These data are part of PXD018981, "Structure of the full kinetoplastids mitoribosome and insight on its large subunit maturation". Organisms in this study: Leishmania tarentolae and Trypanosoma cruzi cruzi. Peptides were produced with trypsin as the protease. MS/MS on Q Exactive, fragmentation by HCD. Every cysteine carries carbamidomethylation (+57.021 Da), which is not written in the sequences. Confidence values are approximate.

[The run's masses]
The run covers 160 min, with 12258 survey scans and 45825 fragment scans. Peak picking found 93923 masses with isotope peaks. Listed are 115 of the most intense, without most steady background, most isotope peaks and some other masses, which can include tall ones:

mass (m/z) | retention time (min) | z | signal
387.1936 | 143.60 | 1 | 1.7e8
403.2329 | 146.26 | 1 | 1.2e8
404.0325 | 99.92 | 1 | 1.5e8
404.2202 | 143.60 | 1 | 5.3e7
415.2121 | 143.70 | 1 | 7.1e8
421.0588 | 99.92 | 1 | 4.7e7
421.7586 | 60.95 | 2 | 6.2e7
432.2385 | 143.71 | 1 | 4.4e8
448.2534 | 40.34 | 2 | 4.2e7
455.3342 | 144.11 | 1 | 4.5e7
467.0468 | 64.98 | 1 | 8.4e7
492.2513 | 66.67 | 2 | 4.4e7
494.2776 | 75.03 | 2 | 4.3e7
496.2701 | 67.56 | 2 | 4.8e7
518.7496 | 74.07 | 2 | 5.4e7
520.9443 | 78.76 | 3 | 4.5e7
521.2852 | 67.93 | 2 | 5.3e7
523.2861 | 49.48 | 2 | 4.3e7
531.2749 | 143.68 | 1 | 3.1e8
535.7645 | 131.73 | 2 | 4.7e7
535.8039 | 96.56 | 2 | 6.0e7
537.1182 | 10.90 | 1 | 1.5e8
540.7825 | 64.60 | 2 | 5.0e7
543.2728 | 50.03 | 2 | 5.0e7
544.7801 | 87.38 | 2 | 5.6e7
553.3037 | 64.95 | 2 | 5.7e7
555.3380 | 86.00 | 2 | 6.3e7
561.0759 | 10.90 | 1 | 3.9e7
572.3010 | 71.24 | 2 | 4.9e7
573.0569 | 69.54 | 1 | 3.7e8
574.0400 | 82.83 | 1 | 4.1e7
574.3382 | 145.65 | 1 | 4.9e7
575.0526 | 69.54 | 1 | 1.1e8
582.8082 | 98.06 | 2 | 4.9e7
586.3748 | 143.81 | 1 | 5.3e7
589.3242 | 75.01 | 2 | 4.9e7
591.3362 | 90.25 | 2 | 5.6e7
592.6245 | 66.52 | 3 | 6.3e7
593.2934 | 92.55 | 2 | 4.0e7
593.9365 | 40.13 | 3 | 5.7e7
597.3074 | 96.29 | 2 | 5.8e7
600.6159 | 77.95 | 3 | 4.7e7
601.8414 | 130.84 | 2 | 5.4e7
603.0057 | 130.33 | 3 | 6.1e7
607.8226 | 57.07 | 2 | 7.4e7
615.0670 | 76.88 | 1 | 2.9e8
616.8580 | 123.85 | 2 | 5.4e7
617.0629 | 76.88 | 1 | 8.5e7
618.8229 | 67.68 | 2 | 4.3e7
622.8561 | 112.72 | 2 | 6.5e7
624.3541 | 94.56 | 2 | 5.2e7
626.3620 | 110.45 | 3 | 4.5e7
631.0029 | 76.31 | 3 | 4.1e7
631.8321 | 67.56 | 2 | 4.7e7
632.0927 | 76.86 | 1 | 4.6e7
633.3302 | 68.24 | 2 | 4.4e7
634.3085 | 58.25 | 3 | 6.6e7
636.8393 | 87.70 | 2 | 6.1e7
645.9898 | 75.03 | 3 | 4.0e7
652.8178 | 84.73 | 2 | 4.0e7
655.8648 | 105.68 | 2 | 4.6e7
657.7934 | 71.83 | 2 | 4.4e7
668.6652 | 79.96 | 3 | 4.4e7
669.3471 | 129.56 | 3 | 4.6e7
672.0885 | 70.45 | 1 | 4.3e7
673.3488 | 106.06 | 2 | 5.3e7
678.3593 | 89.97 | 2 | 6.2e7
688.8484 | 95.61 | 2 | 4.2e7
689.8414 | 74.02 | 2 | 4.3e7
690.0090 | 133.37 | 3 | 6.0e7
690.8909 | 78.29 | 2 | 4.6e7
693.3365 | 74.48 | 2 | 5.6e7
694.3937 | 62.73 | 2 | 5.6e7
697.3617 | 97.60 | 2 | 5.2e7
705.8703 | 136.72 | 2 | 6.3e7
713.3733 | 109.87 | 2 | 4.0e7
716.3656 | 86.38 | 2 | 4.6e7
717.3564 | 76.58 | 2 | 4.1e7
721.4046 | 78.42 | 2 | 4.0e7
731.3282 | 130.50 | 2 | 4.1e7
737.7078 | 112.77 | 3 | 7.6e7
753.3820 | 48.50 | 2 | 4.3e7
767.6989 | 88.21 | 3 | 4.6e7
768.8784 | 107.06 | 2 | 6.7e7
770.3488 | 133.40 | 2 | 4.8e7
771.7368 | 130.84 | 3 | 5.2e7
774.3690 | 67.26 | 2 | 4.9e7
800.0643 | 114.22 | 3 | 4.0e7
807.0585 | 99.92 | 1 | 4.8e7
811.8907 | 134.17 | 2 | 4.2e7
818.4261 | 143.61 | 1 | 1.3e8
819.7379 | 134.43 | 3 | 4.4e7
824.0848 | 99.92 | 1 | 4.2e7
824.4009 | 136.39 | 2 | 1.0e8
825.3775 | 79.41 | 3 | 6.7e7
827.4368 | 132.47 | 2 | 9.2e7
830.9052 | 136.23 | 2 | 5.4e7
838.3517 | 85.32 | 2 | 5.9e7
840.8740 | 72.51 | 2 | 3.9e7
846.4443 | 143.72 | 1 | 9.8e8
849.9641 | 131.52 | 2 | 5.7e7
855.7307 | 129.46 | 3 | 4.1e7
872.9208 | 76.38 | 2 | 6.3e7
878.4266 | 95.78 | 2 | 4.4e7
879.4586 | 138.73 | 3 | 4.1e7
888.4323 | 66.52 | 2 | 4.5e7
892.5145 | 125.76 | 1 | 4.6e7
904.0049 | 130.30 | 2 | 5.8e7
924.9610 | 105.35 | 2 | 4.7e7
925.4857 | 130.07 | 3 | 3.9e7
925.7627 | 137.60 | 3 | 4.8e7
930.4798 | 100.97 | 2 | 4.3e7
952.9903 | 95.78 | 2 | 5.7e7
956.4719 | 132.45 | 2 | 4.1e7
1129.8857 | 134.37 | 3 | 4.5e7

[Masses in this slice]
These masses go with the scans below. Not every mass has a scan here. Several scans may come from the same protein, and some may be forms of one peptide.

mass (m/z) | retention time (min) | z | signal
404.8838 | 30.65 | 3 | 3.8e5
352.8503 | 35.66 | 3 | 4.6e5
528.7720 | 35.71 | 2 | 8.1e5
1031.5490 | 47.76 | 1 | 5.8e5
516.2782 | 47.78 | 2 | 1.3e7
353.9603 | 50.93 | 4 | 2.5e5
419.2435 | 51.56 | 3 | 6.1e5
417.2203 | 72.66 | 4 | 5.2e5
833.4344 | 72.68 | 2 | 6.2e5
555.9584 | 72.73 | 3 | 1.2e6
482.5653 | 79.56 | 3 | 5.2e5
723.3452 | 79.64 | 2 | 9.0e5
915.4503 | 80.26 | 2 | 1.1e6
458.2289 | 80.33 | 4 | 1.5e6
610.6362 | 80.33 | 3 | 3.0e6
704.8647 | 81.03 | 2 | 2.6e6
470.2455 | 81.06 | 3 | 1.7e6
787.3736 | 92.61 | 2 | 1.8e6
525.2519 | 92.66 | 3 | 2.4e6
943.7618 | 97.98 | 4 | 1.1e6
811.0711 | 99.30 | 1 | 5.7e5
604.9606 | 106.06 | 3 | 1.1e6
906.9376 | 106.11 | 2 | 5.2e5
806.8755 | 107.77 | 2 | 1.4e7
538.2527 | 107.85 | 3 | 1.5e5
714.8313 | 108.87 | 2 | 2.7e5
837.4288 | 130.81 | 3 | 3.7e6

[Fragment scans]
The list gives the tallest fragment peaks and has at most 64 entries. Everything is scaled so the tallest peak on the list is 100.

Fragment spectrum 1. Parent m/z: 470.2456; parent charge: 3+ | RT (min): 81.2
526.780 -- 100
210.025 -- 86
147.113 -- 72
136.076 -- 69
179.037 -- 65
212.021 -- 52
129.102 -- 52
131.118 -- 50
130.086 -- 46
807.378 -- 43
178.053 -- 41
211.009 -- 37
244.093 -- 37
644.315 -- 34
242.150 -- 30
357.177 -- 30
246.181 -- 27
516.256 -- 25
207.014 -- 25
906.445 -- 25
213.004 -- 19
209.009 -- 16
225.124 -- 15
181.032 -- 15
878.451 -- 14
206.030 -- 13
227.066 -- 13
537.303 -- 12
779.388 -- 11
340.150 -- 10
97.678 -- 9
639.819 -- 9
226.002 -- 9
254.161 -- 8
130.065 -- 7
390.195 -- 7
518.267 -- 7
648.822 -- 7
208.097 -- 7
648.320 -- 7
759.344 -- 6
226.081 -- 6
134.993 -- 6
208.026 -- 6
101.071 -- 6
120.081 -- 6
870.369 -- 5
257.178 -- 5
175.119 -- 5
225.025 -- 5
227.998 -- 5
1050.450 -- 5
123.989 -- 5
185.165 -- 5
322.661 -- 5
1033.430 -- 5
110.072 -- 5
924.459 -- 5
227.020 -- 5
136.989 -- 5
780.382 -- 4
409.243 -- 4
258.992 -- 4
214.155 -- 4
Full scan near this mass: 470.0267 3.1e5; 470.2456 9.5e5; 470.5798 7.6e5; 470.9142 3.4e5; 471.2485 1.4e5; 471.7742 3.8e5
Possible sequences:
1. LQDPRFDQYVK (0.99)
Protein: Trichohyalin (LtaPh_2210000, A0A640KG94)
Peak annotations: 101.071 is imm Q; 120.081 is imm F; 129.102 is y1-H2O; 130.086 is y1-NH3; 136.076 is imm Y; 147.113 is y1; 214.155 is a2; 225.124 is b2-NH3; 242.150 is b2; 246.181 is y2; 340.150 is b3-NH3; 357.177 is b3; 409.243 is y3; 516.256 is int DPRF; 518.267 is y8-NH3^2+; 526.780 is y8^2+; 537.303 is y4; 644.315 is int PRFDQ; 648.320 is y10^2+; 648.822 is y10^2+ 13C; 807.378 is int PRFDQY

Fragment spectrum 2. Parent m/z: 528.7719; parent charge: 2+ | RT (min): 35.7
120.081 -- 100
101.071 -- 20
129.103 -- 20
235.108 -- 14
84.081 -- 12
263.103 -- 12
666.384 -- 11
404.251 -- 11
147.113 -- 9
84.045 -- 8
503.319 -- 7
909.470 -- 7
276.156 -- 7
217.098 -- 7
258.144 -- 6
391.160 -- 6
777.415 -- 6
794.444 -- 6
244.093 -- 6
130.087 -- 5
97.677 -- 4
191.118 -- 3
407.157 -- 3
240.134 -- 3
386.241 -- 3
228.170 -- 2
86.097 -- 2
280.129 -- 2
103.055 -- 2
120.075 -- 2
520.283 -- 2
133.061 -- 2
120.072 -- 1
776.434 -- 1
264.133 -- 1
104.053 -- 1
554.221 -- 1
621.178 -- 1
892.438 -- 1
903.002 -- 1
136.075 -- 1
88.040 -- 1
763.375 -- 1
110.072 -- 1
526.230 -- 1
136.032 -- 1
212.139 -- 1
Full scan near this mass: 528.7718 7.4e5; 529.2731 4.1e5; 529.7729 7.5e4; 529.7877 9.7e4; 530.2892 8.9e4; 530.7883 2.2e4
Possible sequences:
1. FDQYVKEK (0.99)
Protein: Trichohyalin (LtaPh_2210000, A0A640KG94)
Peak annotations: 84.045 is imm E-H2O; 84.081 is imm K-NH3; 88.040 is imm D; 101.071 is imm Q; 120.081 is imm F; 129.103 is y1-H2O; 130.087 is y1-NH3; 136.075 is imm Y; 147.113 is y1; 228.170 is int VK; 235.108 is a2; 244.093 is int DQ; 258.144 is y2-H2O; 263.103 is b2; 276.156 is y2; 386.241 is y3-H2O; 391.160 is b3; 404.251 is y3; 407.157 is int DQY; 503.319 is y4; 526.230 is a4; 554.221 is b4; 666.384 is y5; 763.375 is b6-H2O; 776.434 is y6-H2O; 777.415 is y6-NH3; 794.444 is y6; 909.470 is y7

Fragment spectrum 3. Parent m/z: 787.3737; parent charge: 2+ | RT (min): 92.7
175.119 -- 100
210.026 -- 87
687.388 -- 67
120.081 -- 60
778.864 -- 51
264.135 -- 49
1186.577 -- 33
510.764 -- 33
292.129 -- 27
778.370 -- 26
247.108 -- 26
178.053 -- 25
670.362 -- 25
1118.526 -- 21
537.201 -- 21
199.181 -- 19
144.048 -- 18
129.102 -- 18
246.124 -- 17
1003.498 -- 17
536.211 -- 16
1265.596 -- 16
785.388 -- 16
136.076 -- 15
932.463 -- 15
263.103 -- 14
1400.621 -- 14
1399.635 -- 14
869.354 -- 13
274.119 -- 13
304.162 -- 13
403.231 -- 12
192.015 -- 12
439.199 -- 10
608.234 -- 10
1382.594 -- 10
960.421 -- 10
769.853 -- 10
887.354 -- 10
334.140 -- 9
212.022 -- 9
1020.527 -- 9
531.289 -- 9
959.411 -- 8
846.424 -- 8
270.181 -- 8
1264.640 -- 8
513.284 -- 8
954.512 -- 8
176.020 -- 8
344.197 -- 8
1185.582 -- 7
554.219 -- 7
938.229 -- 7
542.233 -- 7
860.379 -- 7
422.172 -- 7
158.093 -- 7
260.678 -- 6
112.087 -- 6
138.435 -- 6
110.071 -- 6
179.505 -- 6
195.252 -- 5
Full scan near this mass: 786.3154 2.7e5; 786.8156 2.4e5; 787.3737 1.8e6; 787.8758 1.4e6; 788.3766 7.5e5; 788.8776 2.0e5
Possible sequences:
1. QYFDAFDQRVER (0.99)
Protein: Trichohyalin (LtaPh_2210000, A0A640KG94)
Peak annotations: 112.087 is imm R-NH3; 120.081 is imm F; 136.076 is imm Y; 158.093 is y1-NH3; 175.119 is y1; 263.103 is int FD; 264.135 is a2; 274.119 is b2-H2O; 292.129 is b2; 304.162 is y2; 334.140 is int FDA; 403.231 is y3; 422.172 is b3-NH3; 439.199 is b3; 510.764 is y8^2+; 536.211 is b4-H2O; 537.201 is b4-NH3; 554.219 is b4; 608.234 is b5-NH3; 670.362 is y5-NH3; 687.388 is y5; 778.370 is precursor-H2O^2+; 778.864 is precursor-NH3^2+; 785.388 is y6-NH3; 869.354 is b7-H2O; 887.354 is b7; 932.463 is y7-NH3; 1003.498 is y8-NH3; 1020.527 is y8; 1118.526 is y9-NH3; 1265.596 is y10-NH3; 1382.594 is b11-NH3; 1399.635 is b11

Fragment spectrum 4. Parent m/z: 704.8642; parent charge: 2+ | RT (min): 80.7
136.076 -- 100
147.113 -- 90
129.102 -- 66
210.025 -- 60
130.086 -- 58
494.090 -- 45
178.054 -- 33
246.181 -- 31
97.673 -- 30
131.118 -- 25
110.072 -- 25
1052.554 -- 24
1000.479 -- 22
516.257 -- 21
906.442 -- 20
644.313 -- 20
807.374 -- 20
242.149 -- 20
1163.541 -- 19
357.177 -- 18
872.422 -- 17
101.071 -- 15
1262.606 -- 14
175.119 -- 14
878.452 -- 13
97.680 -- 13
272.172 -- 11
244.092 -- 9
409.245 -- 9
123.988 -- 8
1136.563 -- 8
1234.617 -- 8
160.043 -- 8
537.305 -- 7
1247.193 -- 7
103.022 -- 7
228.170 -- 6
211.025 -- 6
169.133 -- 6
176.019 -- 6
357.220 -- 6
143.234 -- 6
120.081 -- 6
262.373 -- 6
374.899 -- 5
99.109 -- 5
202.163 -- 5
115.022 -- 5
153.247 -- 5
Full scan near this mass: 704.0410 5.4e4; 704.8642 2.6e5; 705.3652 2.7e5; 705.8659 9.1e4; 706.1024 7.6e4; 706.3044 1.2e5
The same neutral mass as scan 1, in a different charge state and at about the same time. The peaks in common include that scan's b2, b3, y1, y2, y3 and y4.
Possible sequences:
1. LQDPRFDQYVK (0.99)
Protein: Trichohyalin (LtaPh_2210000, A0A640KG94)
Peak annotations: 101.071 is imm Q; 120.081 is imm F; 129.102 is y1-H2O; 130.086 is y1-NH3; 136.076 is imm Y; 147.113 is y1; 228.170 is y2-H2O; 242.149 is b2; 244.092 is int QD; 246.181 is y2; 357.177 is b3; 409.245 is y3; 516.257 is int DPRF; 537.305 is y4; 644.313 is int PRFDQ; 807.374 is int PRFDQY; 872.422 is b7; 1000.479 is b8; 1052.554 is y8; 1163.541 is b9; 1234.617 is a10; 1262.606 is b10

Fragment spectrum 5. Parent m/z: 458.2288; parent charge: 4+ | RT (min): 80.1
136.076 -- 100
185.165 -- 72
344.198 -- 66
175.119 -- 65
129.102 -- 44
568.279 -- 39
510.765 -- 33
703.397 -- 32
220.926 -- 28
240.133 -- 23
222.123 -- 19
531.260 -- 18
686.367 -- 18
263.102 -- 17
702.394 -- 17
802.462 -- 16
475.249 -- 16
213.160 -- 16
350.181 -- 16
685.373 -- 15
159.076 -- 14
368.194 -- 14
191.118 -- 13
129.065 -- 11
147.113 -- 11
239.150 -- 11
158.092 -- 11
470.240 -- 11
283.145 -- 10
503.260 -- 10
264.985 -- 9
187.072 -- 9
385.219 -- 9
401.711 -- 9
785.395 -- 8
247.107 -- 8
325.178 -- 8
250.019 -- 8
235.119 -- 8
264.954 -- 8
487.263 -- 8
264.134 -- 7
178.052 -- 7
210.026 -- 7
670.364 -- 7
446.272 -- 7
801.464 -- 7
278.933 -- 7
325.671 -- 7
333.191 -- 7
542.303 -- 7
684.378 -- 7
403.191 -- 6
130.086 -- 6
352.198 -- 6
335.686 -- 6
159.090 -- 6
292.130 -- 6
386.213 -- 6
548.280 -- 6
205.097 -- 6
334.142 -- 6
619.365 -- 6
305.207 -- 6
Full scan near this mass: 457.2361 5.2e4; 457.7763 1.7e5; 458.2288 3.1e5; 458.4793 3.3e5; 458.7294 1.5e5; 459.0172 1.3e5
Compared with scan 3, this peptide measures about 256.15 Da heavier. The peaks in common include scan 3's y1 and y8^2+. Shifted by that mass: that scan's b2 to 548.280 (b4 here).
Possible sequences:
1. QKQYFDAFDQRVER (0.99)
Protein: Trichohyalin (LtaPh_2210000, A0A640KG94)
Peak annotations: 136.076 is imm Y; 158.092 is y1-NH3; 159.076 is int DA-CO; 175.119 is y1; 187.072 is int DA; 239.150 is b2-H2O; 240.133 is b2-NH3; 263.102 is int FD; 264.134 is int QY-CO; 292.130 is int QY; 334.142 is int FDA; 335.686 is y5-NH3^2+; 344.198 is y5^2+; 368.194 is b3-NH3; 385.219 is b3; 401.711 is y6^2+; 475.249 is y7^2+; 510.765 is y8^2+; 531.260 is b4-NH3; 542.303 is y4-NH3; 548.280 is b4; 568.279 is y9^2+; 670.364 is y5-NH3; 785.395 is y6-NH3

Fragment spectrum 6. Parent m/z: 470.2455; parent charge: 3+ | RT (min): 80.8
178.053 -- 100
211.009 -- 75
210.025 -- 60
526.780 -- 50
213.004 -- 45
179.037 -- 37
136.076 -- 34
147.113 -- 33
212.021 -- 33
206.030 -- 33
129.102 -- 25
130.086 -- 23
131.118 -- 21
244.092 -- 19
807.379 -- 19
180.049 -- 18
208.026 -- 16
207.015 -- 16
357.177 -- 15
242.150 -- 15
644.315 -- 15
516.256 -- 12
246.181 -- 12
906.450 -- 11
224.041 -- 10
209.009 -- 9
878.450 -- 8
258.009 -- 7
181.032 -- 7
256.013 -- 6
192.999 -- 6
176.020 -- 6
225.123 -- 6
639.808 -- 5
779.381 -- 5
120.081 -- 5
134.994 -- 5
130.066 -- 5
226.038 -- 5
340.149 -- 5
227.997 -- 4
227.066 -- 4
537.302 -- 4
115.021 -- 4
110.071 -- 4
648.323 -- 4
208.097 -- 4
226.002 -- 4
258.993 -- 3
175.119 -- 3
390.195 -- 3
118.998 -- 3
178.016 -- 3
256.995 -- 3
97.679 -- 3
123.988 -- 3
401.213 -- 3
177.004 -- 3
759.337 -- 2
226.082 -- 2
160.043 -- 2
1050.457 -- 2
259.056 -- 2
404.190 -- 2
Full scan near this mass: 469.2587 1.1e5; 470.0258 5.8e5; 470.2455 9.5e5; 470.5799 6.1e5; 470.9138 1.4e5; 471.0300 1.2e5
Same precursor as scan 1 and at about the same time. Shared peaks include scan 1's b2, b3, y1, y2, y4, y8^2+ and y10^2+.
Possible sequences:
1. LQDPRFDQYVK (0.99)
Protein: Trichohyalin (LtaPh_2210000, A0A640KG94)
Peak annotations: 120.081 is imm F; 129.102 is y1-H2O; 130.086 is y1-NH3; 136.076 is imm Y; 147.113 is y1; 225.123 is b2-NH3; 242.150 is b2; 246.181 is y2; 340.149 is b3-NH3; 357.177 is b3; 516.256 is int DPRF; 526.780 is y8^2+; 537.302 is y4; 639.808 is y10-NH3^2+; 644.315 is int PRFDQ; 648.323 is y10^2+; 807.379 is int PRFDQY

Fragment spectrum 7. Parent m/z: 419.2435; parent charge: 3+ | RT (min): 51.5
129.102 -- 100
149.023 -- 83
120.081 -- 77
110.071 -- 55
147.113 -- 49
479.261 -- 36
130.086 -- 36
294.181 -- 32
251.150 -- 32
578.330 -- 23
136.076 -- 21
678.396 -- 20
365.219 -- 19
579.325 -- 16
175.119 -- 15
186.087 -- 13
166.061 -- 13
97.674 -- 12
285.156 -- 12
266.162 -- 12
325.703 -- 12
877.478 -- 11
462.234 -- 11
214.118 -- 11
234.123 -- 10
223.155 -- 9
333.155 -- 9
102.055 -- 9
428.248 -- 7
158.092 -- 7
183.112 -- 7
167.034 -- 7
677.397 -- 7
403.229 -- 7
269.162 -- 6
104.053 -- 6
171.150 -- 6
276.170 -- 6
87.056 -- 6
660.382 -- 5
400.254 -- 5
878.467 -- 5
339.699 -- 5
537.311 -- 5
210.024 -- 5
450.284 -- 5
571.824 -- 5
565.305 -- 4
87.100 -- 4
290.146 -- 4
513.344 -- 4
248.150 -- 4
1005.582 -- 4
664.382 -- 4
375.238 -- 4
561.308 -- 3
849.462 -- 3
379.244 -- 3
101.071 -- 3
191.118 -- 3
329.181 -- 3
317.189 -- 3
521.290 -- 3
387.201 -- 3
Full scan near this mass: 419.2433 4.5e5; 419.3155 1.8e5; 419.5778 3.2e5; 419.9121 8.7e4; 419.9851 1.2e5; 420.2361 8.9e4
Possible sequences:
1. LHKAEVVNAFK (0.99)
Protein: Trichohyalin (LtaPh_2210000, A0A640KG94)
Peak annotations: 87.056 is imm N; 102.055 is imm E; 110.071 is imm H; 120.081 is imm F; 129.102 is y1-H2O; 130.086 is y1-NH3; 147.113 is y1; 158.092 is int NA-CO; 183.112 is y3^2+; 186.087 is int NA; 214.118 is int VN; 223.155 is a2; 251.150 is b2; 266.162 is int HK; 276.170 is y2-H2O; 285.156 is int VNA; 294.181 is y2; 329.181 is int KAE; 333.155 is int NAF; 339.699 is b6^2+; 365.219 is y3; 379.244 is b3; 428.248 is int KAEV; 450.284 is b4; 462.234 is y4-NH3; 479.261 is y4; 561.308 is b5-H2O; 571.824 is y10^2+; 578.330 is y5; 579.325 is b5; 660.382 is b6-H2O; 677.397 is y6; 678.396 is b6; 877.478 is y8; 1005.582 is y9

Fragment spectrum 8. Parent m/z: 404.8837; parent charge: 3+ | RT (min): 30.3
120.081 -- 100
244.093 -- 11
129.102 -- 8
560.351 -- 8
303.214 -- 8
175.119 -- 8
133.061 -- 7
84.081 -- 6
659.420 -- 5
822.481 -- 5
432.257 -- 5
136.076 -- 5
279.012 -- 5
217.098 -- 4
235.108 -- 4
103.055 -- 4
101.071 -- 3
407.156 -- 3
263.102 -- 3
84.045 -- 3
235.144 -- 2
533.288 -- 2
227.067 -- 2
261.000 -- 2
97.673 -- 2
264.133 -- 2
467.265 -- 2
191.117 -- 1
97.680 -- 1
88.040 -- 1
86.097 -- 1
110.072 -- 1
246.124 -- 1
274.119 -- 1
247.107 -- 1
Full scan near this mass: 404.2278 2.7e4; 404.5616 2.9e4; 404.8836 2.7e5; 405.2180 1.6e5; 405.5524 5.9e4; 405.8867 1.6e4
Relative to scan 2, this peptide measures about 156.10 Da heavier. The peaks in common include that scan's b2. Moved by the same mass: scan 2's y1 to 303.214 (y2 here), y2 to 432.257 (y3 here), y3 to 560.351 (y4 here), y4 to 659.420 (y5 here), y5 to 822.481 (y6 here).
Possible sequences:
1. FDQYVKEKR (0.99)
Protein: Trichohyalin (LtaPh_2210000, A0A640KG94)
Peak annotations: 84.045 is imm E-H2O; 84.081 is imm K-NH3; 88.040 is imm D; 101.071 is imm Q; 120.081 is imm F; 136.076 is imm Y; 175.119 is y1; 235.108 is a2; 244.093 is int DQ; 263.102 is b2; 303.214 is y2; 407.156 is int DQY; 432.257 is y3; 467.265 is y7-NH3^2+; 533.288 is y8^2+; 560.351 is y4; 659.420 is y5; 822.481 is y6

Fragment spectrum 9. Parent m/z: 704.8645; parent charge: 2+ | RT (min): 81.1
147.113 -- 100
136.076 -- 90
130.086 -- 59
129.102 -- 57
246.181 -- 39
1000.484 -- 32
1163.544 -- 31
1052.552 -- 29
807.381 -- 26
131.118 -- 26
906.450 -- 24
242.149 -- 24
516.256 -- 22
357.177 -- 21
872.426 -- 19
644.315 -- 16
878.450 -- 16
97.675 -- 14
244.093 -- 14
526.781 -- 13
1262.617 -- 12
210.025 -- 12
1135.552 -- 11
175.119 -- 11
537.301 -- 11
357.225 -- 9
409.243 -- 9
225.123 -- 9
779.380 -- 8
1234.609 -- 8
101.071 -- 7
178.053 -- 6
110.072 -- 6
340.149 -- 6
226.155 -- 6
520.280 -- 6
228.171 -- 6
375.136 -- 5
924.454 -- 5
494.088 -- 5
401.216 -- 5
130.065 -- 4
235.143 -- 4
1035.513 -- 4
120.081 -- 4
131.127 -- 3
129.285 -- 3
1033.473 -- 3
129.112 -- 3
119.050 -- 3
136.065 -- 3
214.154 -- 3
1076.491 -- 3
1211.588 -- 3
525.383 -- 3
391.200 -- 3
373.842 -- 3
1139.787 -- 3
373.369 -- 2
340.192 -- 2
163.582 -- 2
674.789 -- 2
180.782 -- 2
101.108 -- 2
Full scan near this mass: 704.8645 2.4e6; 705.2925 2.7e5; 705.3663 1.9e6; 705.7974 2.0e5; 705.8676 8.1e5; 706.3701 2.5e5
Same neutral mass as scan 6, in a different charge state and at about the same time. Shared peaks include scan 6's b2, b3, y1, y2, y4 and y8^2+.
Possible sequences:
1. LQDPRFDQYVK (0.99)
Protein: Trichohyalin (LtaPh_2210000, A0A640KG94)
Peak annotations: 101.071 is imm Q; 101.108 is imm K; 120.081 is imm F; 129.102 is y1-H2O; 129.112 is imm R; 130.086 is y1-NH3; 136.076 is imm Y; 147.113 is y1; 214.154 is a2; 225.123 is b2-NH3; 228.171 is y2-H2O; 242.149 is b2; 244.093 is int QD; 246.181 is y2; 340.149 is b3-NH3; 357.177 is b3; 391.200 is y6-H2O^2+; 409.243 is y3; 516.256 is int DPRF; 520.280 is y4-NH3; 526.781 is y8^2+; 537.301 is y4; 644.315 is int PRFDQ; 807.381 is int PRFDQY; 872.426 is b7; 1000.484 is b8; 1052.552 is y8; 1135.552 is a9; 1163.544 is b9; 1262.617 is b10

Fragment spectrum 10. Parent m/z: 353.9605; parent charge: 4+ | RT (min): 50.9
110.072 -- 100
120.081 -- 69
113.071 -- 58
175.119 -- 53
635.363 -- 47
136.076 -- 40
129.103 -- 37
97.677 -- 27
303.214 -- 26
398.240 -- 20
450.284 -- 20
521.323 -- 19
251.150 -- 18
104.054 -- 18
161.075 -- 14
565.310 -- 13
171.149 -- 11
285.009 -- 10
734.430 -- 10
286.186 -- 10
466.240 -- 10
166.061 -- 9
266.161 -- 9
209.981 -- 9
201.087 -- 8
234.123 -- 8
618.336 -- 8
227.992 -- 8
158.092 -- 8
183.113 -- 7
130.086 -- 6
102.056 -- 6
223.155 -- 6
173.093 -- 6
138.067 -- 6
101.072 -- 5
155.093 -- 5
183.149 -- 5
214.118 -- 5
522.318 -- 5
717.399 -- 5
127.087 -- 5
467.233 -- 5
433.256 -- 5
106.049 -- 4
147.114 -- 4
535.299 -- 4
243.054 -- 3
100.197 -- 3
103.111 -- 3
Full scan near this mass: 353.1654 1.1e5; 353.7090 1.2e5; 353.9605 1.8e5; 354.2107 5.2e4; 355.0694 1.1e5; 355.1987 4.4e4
Possible sequences:
1. LHKAEVVNAFKR isolated at M+1 (0.99)
Protein: Trichohyalin (LtaPh_2210000, A0A640KG94)
Peak annotations: 102.056 is imm E; 110.072 is imm H; 120.081 is imm F; 127.087 is b3^3+; 158.092 is y1-NH3; 173.093 is int AE-CO; 175.119 is y1; 201.087 is int AE; 214.118 is int VN; 223.155 is a2; 251.150 is b2; 266.161 is int HK; 286.186 is y2-NH3; 303.214 is y2; 433.256 is b4-NH3; 450.284 is b4; 466.240 is int HKAE; 521.323 is y4; 618.336 is y5-NH3; 635.363 is y5; 717.399 is y6-NH3; 734.430 is y6

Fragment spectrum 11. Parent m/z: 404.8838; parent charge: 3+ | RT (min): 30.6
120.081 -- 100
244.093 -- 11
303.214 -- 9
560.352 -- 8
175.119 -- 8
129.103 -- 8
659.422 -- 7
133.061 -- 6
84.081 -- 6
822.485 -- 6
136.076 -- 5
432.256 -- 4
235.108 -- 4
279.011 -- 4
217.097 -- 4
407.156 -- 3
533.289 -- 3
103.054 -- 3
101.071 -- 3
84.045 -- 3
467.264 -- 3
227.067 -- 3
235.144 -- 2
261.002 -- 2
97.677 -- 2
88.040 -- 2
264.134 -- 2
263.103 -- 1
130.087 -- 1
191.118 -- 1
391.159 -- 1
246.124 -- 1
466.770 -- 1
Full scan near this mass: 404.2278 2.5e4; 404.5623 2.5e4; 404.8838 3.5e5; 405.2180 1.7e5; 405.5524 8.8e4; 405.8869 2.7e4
The same precursor as scan 8 and at about the same time. Recurring here: that scan's b2, y1, y2, y3, y4, y5, y6 and y8^2+.
Possible sequences:
1. FDQYVKEKR (0.99)
Protein: Trichohyalin (LtaPh_2210000, A0A640KG94)
Peak annotations: 84.045 is imm E-H2O; 84.081 is imm K-NH3; 88.040 is imm D; 101.071 is imm Q; 120.081 is imm F; 136.076 is imm Y; 175.119 is y1; 235.108 is a2; 244.093 is int DQ; 263.103 is b2; 303.214 is y2; 391.159 is b3; 407.156 is int DQY; 432.256 is y3; 466.770 is y7-H2O^2+; 467.264 is y7-NH3^2+; 533.289 is y8^2+; 560.352 is y4; 659.422 is y5; 822.485 is y6

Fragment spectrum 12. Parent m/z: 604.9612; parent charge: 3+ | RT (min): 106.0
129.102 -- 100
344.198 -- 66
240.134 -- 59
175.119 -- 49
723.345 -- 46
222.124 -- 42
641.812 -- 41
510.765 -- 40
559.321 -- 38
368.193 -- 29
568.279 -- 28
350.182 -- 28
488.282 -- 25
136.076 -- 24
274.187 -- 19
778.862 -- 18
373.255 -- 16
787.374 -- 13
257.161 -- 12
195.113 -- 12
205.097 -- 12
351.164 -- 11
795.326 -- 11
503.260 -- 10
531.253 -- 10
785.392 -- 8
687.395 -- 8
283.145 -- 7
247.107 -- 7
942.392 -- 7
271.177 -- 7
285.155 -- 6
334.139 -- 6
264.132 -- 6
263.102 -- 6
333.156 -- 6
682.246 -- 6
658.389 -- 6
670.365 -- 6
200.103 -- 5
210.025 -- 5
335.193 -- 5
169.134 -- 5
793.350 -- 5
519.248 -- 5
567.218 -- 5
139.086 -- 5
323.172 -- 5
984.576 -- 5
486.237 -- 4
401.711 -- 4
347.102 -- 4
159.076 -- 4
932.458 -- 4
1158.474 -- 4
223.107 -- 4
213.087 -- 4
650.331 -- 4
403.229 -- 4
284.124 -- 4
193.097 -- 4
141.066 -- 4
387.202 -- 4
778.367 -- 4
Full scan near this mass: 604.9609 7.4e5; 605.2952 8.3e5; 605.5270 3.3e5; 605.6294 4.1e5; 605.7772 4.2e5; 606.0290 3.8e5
Relative to scan 5, this peptide measures about 17.02 Da lighter. Shared peaks include that scan's y1, y5^2+, y6^2+, y8^2+ and y9^2+. Moved by the same mass: scan 5's b3 to 368.193, b4 to 531.253.
Possible sequences:
1. [-17.0265]-QKQYFDAFDQRVER (0.98)
Protein: Trichohyalin (LtaPh_2210000, A0A640KG94)
Peak annotations: 136.076 is imm Y; 175.119 is y1; 222.124 is b2-H2O; 223.107 is b2-NH3; 240.134 is b2; 257.161 is int KQ; 263.102 is int FD; 334.139 is int FDA; 335.193 is y5-H2O^2+; 344.198 is y5^2+; 350.182 is b3-H2O; 351.164 is b3-NH3; 368.193 is b3; 401.711 is y6^2+; 403.229 is y3; 503.260 is a4; 510.765 is y8^2+; 531.253 is b4; 568.279 is y9^2+; 641.812 is y10^2+; 670.365 is y5-NH3; 687.395 is y5; 723.345 is y11^2+; 778.367 is y12-H2O^2+; 778.862 is y12-NH3^2+; 785.392 is y6-NH3; 787.374 is y12^2+; 793.350 is b6; 932.458 is y7-NH3

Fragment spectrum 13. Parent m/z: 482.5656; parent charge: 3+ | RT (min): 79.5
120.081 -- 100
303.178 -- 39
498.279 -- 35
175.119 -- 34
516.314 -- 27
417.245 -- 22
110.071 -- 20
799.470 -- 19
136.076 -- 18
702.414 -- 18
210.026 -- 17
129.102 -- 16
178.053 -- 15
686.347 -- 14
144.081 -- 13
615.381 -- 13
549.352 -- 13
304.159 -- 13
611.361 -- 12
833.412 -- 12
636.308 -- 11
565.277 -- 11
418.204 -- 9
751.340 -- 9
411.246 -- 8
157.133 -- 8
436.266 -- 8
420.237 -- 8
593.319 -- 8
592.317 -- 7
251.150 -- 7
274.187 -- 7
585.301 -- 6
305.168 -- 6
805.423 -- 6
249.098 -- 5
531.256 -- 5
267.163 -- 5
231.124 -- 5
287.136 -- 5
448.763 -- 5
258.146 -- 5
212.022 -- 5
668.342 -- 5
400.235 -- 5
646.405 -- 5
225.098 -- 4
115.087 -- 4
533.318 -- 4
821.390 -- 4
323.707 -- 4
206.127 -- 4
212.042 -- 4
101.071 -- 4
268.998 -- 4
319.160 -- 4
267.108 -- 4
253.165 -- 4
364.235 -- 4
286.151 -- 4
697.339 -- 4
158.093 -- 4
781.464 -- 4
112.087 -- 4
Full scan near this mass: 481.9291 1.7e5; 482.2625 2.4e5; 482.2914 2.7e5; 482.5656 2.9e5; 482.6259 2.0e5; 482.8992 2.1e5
Possible sequences:
1. QKQYFDAFDQR (0.99)
Protein: Trichohyalin (LtaPh_2210000, A0A640KG94)
Peak annotations: 101.071 is a1; 112.087 is imm R-NH3; 120.081 is b2-H2O^2+; 136.076 is imm Y; 158.093 is y1-NH3; 175.119 is y1; 286.151 is y2-NH3; 303.178 is y2; 418.204 is y3; 531.256 is b4-NH3; 565.277 is y4; 636.308 is y5; 751.340 is y6
Another precursor seems to contribute: GKHLLPPSVVLER/3 at m/z 482.29, with 417.245 is y3; 436.266 is b4; 516.314 is y4; 549.352 is b5; 615.381 is y5; 646.405 is b6; 702.414 is y6; 799.470 is y7

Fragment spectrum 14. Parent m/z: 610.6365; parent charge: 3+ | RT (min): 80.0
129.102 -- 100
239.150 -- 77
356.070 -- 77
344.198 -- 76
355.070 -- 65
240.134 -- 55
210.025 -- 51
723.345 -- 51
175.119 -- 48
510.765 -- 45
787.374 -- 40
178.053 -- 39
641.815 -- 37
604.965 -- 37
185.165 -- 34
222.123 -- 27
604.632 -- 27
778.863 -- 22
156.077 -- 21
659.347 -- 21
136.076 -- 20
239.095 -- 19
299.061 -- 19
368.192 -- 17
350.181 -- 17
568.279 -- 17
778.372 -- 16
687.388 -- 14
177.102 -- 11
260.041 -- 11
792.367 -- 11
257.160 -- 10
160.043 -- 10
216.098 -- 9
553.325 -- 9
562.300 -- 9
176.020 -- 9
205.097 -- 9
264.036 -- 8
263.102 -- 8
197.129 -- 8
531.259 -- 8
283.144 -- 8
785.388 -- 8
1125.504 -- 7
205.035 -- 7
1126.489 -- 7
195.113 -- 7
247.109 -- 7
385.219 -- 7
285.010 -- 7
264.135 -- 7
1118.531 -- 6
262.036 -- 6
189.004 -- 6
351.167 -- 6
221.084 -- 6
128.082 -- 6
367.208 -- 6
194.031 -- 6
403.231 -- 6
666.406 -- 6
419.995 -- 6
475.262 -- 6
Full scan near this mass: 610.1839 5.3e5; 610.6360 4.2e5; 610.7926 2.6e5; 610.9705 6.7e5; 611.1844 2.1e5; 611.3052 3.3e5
The same neutral mass as scan 5, in a different charge state and at about the same time. Shared peaks include that scan's b3, y1, y5^2+, y8^2+ and y9^2+.
Possible sequences:
1. QKQYFDAFDQRVER (0.99)
Protein: Trichohyalin (LtaPh_2210000, A0A640KG94)
Peak annotations: 136.076 is imm Y; 175.119 is y1; 239.150 is b2-H2O; 240.134 is b2-NH3; 257.160 is b2; 263.102 is int FD; 344.198 is y5^2+; 367.208 is b3-H2O; 368.192 is b3-NH3; 385.219 is b3; 403.231 is y3; 510.765 is y8^2+; 531.259 is b4-NH3; 568.279 is y9^2+; 604.632 is precursor-H2O^3+; 604.965 is precursor-NH3^3+; 641.815 is y10^2+; 687.388 is y5; 723.345 is y11^2+; 778.372 is y12-H2O^2+; 778.863 is y12-NH3^2+; 785.388 is y6-NH3; 787.374 is y12^2+; 792.367 is b6-H2O; 1118.531 is y9-NH3; 1125.504 is b9-H2O; 1126.489 is b9-NH3

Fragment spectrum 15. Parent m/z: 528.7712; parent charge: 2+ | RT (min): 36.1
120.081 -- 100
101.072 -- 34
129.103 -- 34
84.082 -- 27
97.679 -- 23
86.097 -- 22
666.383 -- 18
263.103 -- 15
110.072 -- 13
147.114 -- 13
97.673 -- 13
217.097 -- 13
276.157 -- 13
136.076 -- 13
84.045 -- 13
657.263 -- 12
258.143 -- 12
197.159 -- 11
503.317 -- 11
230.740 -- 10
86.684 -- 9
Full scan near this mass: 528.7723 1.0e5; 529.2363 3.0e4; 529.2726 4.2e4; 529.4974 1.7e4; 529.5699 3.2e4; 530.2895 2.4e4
The same precursor as scan 2 and at about the same time. The peaks in common include that scan's b2, y1, y2, y4 and y5.
Possible sequences:
1. FDQYVKEK (0.99)
Protein: Trichohyalin (LtaPh_2210000, A0A640KG94)
Peak annotations: 84.045 is imm E-H2O; 84.082 is imm K-NH3; 101.072 is imm Q; 120.081 is imm F; 129.103 is y1-H2O; 136.076 is imm Y; 147.114 is y1; 258.143 is y2-H2O; 263.103 is b2; 276.157 is y2; 503.317 is y4; 666.383 is y5

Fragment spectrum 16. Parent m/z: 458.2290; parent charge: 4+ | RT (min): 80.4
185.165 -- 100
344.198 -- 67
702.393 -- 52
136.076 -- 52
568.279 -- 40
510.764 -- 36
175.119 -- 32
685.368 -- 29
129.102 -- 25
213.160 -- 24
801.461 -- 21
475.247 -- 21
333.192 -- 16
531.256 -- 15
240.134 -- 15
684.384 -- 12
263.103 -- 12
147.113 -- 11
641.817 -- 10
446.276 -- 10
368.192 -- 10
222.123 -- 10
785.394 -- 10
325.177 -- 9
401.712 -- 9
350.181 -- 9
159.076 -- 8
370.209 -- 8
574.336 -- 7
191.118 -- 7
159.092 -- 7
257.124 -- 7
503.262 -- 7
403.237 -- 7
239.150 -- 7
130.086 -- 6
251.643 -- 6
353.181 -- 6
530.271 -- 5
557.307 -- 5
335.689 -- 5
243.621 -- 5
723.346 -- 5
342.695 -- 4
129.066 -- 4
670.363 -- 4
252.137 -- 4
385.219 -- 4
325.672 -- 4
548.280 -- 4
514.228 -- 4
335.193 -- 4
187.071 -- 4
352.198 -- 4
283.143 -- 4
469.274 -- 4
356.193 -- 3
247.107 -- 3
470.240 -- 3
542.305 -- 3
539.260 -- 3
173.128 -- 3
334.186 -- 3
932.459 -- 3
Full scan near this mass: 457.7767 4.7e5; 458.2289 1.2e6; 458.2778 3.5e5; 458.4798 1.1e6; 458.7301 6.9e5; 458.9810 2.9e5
The same neutral mass as scan 14, at another charge and at about the same time. Recurring here: scan 14's b3, y1, y5^2+, y8^2+, y9^2+, y10^2+ and y11^2+.
Possible sequences:
1. QKQYFDAFDQRVER (0.99)
Protein: Trichohyalin (LtaPh_2210000, A0A640KG94)
Peak annotations: 136.076 is imm Y; 159.076 is int DA-CO; 175.119 is y1; 187.071 is int DA; 239.150 is b2-H2O; 240.134 is b2-NH3; 263.103 is int FD; 335.193 is y5-H2O^2+; 335.689 is y5-NH3^2+; 344.198 is y5^2+; 368.192 is b3-NH3; 385.219 is b3; 401.712 is y6^2+; 475.247 is y7^2+; 510.764 is y8^2+; 530.271 is b4-H2O; 531.256 is b4-NH3; 542.305 is y4-NH3; 548.280 is b4; 568.279 is y9^2+; 641.817 is y10^2+; 670.363 is y5-NH3; 723.346 is y11^2+; 785.394 is y6-NH3; 932.459 is y7-NH3

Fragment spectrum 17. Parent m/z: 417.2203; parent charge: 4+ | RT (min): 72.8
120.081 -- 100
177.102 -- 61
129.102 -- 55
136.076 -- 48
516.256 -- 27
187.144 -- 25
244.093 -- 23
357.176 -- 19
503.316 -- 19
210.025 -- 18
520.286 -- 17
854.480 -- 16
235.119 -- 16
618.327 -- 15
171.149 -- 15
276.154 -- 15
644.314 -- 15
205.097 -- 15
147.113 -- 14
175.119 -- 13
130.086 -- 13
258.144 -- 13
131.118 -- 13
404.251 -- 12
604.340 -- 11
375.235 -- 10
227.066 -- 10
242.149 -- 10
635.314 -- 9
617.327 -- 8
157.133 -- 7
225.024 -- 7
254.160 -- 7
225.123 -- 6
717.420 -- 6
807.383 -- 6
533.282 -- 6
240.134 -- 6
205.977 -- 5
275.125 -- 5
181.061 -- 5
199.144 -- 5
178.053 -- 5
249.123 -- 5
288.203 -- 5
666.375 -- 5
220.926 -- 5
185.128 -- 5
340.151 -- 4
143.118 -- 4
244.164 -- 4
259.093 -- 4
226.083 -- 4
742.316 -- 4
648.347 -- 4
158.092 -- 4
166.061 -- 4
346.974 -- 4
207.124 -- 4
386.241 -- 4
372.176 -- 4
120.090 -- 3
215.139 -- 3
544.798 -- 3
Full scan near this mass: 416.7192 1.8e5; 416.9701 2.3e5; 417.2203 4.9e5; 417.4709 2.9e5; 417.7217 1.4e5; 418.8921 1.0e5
Relative to scan 1, the neutral mass is about 257.14 Da heavier. Shared peaks include scan 1's b2, b3 and y1. Shifted by that mass: that scan's y2 to 503.316 (y4 here), y3 to 666.375 (y5 here).
Possible sequences:
1. LQDPRFDQYVKEK (0.99)
Protein: Trichohyalin (LtaPh_2210000, A0A640KG94)
Peak annotations: 120.081 is imm F; 129.102 is y1-H2O; 130.086 is y1-NH3; 136.076 is imm Y; 147.113 is y1; 225.123 is b2-NH3; 242.149 is b2; 258.144 is y2-H2O; 276.154 is y2; 340.151 is b3-NH3; 357.176 is b3; 386.241 is y3-H2O; 404.251 is y3; 503.316 is y4; 516.256 is int DPRF; 644.314 is int PRFDQ; 666.375 is y5

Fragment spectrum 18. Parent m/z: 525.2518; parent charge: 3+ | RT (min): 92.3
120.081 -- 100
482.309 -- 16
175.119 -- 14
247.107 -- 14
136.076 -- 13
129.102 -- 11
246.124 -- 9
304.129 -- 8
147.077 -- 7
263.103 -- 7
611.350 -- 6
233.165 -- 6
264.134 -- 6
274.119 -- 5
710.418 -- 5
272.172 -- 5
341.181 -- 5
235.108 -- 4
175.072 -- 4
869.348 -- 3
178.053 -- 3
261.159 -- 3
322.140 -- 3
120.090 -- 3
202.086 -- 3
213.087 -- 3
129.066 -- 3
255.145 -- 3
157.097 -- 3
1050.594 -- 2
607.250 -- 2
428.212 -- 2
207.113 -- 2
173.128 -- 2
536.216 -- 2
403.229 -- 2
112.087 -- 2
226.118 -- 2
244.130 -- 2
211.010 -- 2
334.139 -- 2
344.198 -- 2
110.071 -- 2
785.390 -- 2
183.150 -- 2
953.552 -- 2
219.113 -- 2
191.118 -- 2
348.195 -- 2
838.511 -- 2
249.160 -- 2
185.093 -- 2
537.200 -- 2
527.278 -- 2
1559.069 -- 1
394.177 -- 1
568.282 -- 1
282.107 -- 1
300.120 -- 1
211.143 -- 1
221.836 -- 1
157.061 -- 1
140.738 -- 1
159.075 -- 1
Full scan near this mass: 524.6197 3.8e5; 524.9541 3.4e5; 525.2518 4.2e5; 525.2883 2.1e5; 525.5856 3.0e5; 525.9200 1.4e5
Against scan 5, this peptide measures about 256.15 Da lighter. Recurring here: scan 5's y1, y5^2+ and y9^2+.
Possible sequences:
1. QYFDAFDQRVER (0.90)
Protein: Trichohyalin (LtaPh_2210000, A0A640KG94)
Peak annotations: 112.087 is imm R-NH3; 120.081 is imm F; 136.076 is imm Y; 175.119 is y1; 191.118 is int AF-CO; 219.113 is int AF; 235.108 is int FD-CO; 263.103 is int FD; 264.134 is a2; 274.119 is b2-H2O; 334.139 is int FDA; 344.198 is y5^2+; 403.229 is y3; 428.212 is y10^3+; 536.216 is b4-H2O; 537.200 is b4-NH3; 568.282 is y9^2+; 607.250 is b5-H2O; 785.390 is y6-NH3; 869.348 is b7-H2O
Another precursor seems to contribute: SSFLSPDKVEPLPR/3 at m/z 524.62, with 175.072 is b2; 272.172 is y2; 322.140 is b3; 482.309 is y4; 611.350 is y5; 710.418 is y6; 838.511 is y7; 1050.594 is y9

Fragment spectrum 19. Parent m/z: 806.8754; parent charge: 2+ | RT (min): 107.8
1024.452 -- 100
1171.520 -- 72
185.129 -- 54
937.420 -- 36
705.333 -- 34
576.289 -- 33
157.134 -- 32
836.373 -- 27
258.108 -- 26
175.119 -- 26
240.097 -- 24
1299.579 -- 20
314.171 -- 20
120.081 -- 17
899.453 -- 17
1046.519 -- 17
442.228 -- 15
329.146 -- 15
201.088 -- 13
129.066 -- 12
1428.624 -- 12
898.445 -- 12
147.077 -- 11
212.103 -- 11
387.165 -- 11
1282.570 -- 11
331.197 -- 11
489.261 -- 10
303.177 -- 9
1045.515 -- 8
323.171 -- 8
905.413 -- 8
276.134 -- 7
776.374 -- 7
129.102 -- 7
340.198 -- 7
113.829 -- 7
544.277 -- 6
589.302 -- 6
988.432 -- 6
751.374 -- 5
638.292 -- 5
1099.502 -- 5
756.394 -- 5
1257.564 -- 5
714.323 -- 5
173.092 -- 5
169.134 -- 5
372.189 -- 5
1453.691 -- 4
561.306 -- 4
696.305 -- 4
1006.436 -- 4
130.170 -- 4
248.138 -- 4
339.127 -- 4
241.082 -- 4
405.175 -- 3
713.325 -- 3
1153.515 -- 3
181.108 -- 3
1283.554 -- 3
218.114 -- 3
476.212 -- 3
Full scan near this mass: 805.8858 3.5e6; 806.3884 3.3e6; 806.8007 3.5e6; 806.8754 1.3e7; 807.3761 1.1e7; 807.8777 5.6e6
Possible sequences:
1. LAEQFSTMESWQR (0.99)
Protein: Trichohyalin (LtaPh_2210000, A0A640KG94)
Peak annotations: 120.081 is imm F; 157.134 is a2; 173.092 is int AE-CO; 175.119 is y1; 185.129 is b2; 201.088 is int AE; 240.097 is int EQ-H2O; 248.138 is int QF-CO; 258.108 is int EQ; 276.134 is int QF; 303.177 is y2; 314.171 is b3; 329.146 is int AEQ; 387.165 is int EQF-H2O; 405.175 is int EQF; 442.228 is b4; 476.212 is int AEQF; 489.261 is y3; 561.306 is a5; 576.289 is y4; 589.302 is b5; 705.333 is y5; 836.373 is y6; 937.420 is y7; 1006.436 is y8-H2O; 1024.452 is y8; 1153.515 is y9-H2O; 1171.520 is y9; 1299.579 is y10; 1428.624 is y11

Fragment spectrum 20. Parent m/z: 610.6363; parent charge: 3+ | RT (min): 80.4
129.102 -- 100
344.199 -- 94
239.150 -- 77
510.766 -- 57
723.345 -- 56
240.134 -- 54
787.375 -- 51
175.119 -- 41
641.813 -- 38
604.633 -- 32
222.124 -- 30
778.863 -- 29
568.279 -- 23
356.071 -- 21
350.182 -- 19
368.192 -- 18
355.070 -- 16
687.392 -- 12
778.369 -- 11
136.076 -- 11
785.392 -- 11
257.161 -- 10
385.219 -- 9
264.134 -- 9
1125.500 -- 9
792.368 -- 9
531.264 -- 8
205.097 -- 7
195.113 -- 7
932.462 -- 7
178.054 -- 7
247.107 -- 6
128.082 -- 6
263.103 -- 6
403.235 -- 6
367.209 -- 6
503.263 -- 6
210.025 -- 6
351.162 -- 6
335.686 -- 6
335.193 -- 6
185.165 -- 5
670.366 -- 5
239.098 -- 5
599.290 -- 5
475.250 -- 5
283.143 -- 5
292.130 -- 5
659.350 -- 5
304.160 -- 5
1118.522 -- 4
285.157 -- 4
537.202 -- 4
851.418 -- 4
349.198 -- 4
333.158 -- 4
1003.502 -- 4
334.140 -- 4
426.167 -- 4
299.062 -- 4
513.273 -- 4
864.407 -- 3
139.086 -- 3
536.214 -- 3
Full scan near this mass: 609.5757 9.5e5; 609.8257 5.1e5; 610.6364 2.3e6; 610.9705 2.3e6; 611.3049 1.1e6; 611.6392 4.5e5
The same neutral mass as scan 16, at another charge and at about the same time. Recurring here: scan 16's b3, y1, y5^2+, y7^2+, y8^2+, y9^2+, y10^2+ and y11^2+.
Possible sequences:
1. QKQYFDAFDQRVER (0.99)
Protein: Trichohyalin (LtaPh_2210000, A0A640KG94)
Peak annotations: 136.076 is imm Y; 175.119 is y1; 239.150 is b2-H2O; 240.134 is b2-NH3; 257.161 is b2; 263.103 is int FD; 264.134 is int QY-CO; 292.130 is int QY; 304.160 is y2; 334.140 is int FDA; 335.193 is y5-H2O^2+; 335.686 is y5-NH3^2+; 344.199 is y5^2+; 367.209 is b3-H2O; 368.192 is b3-NH3; 385.219 is b3; 426.167 is int YFD; 475.250 is y7^2+; 510.766 is y8^2+; 568.279 is y9^2+; 604.633 is precursor-H2O^3+; 641.813 is y10^2+; 670.366 is y5-NH3; 687.392 is y5; 723.345 is y11^2+; 778.369 is y12-H2O^2+; 778.863 is y12-NH3^2+; 785.392 is y6-NH3; 787.375 is y12^2+; 792.368 is b6-H2O; 851.418 is y13^2+; 932.462 is y7-NH3; 1003.502 is y8-NH3; 1118.522 is y9-NH3; 1125.500 is b9-H2O

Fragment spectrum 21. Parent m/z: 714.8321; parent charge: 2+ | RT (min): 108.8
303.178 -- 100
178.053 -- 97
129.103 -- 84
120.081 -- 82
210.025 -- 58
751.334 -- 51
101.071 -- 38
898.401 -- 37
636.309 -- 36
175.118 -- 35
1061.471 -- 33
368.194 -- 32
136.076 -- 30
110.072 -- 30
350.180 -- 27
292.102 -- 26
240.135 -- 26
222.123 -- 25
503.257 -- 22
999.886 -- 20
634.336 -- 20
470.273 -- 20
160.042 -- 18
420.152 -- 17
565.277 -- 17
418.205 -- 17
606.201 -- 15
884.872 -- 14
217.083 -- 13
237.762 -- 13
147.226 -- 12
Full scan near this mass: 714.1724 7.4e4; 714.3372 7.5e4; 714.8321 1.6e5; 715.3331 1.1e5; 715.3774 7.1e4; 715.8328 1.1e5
Against scan 13, the neutral mass is about 17.03 Da lighter. The peaks in common include that scan's y1, y2, y3, y4, y5 and y6.
Possible sequences:
1. [-17.0265]-QKQYFDAFDQR (0.99)
Protein: Trichohyalin (LtaPh_2210000, A0A640KG94)
Peak annotations: 101.071 is imm Q; 120.081 is imm F; 136.076 is imm Y; 175.118 is y1; 222.123 is b2-H2O; 240.135 is b2; 303.178 is y2; 350.180 is b3-H2O; 368.194 is b3; 418.205 is y3; 565.277 is y4; 636.309 is y5; 751.334 is y6; 898.401 is y7; 1061.471 is y8

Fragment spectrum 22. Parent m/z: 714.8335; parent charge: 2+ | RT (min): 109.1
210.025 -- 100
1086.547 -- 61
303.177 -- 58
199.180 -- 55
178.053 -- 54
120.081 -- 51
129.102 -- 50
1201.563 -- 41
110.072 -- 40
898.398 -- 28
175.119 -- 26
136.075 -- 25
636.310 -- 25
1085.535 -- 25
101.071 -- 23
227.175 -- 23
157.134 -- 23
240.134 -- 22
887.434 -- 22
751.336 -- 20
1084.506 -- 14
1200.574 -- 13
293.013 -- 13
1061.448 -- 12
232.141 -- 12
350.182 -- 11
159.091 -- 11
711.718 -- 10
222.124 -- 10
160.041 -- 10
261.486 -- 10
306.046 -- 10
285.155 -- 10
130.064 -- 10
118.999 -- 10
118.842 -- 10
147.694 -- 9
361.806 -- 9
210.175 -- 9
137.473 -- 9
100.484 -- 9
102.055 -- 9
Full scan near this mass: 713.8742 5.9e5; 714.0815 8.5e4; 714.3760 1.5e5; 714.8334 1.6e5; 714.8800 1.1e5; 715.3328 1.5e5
The same precursor as scan 21 and at about the same time. The peaks in common include that scan's b2, y1, y2, y5, y6 and y7.
Possible sequences:
1. [-17.0265]-QKQYFDAFDQR (0.99)
Protein: Trichohyalin (LtaPh_2210000, A0A640KG94)
Peak annotations: 101.071 is imm Q; 120.081 is imm F; 136.075 is imm Y; 175.119 is y1; 222.124 is b2-H2O; 240.134 is b2; 303.177 is y2; 350.182 is b3-H2O; 636.310 is y5; 751.336 is y6; 898.398 is y7

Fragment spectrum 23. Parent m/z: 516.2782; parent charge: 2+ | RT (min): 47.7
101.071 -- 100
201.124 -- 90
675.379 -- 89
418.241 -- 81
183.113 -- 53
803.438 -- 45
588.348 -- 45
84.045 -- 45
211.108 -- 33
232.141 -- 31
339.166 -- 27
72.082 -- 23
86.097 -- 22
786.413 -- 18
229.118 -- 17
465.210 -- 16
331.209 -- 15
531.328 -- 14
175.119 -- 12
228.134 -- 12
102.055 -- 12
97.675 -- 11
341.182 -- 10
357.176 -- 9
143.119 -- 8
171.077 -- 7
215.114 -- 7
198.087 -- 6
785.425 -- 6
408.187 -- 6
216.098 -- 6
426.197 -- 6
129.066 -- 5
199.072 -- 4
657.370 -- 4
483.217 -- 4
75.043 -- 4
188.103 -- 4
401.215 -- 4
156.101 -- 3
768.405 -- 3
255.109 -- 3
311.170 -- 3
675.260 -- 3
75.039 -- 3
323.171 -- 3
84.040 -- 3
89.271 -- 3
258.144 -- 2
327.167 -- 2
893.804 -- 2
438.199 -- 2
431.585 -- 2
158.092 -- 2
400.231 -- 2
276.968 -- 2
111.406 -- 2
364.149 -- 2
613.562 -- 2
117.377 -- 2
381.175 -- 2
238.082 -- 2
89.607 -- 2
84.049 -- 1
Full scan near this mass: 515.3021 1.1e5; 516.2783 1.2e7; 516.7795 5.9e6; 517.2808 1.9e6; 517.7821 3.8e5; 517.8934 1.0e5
Possible sequences:
1. EVQSGISVGR (0.99)
Protein: Trichohyalin (LtaPh_2210000, A0A640KG94)
Peak annotations: 72.082 is imm V; 84.045 is imm E-H2O; 86.097 is imm L/I; 101.071 is imm Q; 102.055 is a1; 158.092 is y1-NH3; 175.119 is y1; 188.103 is int QS-CO; 198.087 is int QS-H2O; 201.124 is a2; 211.108 is b2-H2O; 215.114 is y2-NH3; 216.098 is int QS; 228.134 is int VQ; 229.118 is b2; 232.141 is y2; 258.144 is int SGI; 331.209 is y3; 339.166 is b3-H2O; 357.176 is b3; 400.231 is y4-H2O; 401.215 is y4-NH3; 418.241 is y4; 426.197 is b4-H2O; 483.217 is b5-H2O; 531.328 is y5; 588.348 is y6; 657.370 is y7-H2O; 675.379 is y7; 785.425 is y8-H2O; 786.413 is y8-NH3; 803.438 is y8

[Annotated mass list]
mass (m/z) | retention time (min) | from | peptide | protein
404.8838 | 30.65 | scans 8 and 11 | FDQYVKEKR | Trichohyalin (A0A640KG94)
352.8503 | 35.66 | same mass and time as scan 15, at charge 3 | FDQYVKEK | Trichohyalin (A0A640KG94)
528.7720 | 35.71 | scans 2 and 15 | FDQYVKEK | Trichohyalin (A0A640KG94)
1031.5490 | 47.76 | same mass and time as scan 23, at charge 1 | EVQSGISVGR | Trichohyalin (A0A640KG94)
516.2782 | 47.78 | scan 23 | EVQSGISVGR | Trichohyalin (A0A640KG94)
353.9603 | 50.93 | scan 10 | LHKAEVVNAFKR isolated at M+1 | Trichohyalin (A0A640KG94)
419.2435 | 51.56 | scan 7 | LHKAEVVNAFK | Trichohyalin (A0A640KG94)
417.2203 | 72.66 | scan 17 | LQDPRFDQYVKEK | Trichohyalin (A0A640KG94)
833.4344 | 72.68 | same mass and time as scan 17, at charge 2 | LQDPRFDQYVKEK | Trichohyalin (A0A640KG94)
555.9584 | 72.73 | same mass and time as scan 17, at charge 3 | LQDPRFDQYVKEK | Trichohyalin (A0A640KG94)
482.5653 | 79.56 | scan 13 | QKQYFDAFDQR | Trichohyalin (A0A640KG94)
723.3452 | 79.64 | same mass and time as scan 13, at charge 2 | QKQYFDAFDQR | Trichohyalin (A0A640KG94)
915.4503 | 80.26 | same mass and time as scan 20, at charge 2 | QKQYFDAFDQRVER | Trichohyalin (A0A640KG94)
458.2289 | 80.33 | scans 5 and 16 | QKQYFDAFDQRVER | Trichohyalin (A0A640KG94)
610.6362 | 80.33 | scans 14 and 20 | QKQYFDAFDQRVER | Trichohyalin (A0A640KG94)
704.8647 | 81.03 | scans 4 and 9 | LQDPRFDQYVK | Trichohyalin (A0A640KG94)
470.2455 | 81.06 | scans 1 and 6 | LQDPRFDQYVK | Trichohyalin (A0A640KG94)
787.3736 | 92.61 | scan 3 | QYFDAFDQRVER | Trichohyalin (A0A640KG94)
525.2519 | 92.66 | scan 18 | QYFDAFDQRVER | Trichohyalin (A0A640KG94)
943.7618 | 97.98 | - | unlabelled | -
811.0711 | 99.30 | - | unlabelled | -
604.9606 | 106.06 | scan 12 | [-17.0265]-QKQYFDAFDQRVER | Trichohyalin (A0A640KG94)
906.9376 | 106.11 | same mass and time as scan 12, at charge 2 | [-17.0265]-QKQYFDAFDQRVER | Trichohyalin (A0A640KG94)
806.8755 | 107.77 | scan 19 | LAEQFSTMESWQR | Trichohyalin (A0A640KG94)
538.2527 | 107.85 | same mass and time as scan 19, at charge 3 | LAEQFSTMESWQR | Trichohyalin (A0A640KG94)
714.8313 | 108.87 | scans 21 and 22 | [-17.0265]-QKQYFDAFDQR | Trichohyalin (A0A640KG94)
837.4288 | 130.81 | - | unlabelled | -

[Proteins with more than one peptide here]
- Scans 1, 2, 3, 4, 5, 6, 7, 8, 9, 10, 11, 12, 13, 14, 15, 16, 17, 18, 19, 20, 21, 22 and 23: 11 peptides of Trichohyalin (LtaPh_2210000, A0A640KG94). These scans cover residues 10-19, 22-62 and 70-81 of its 678 residues.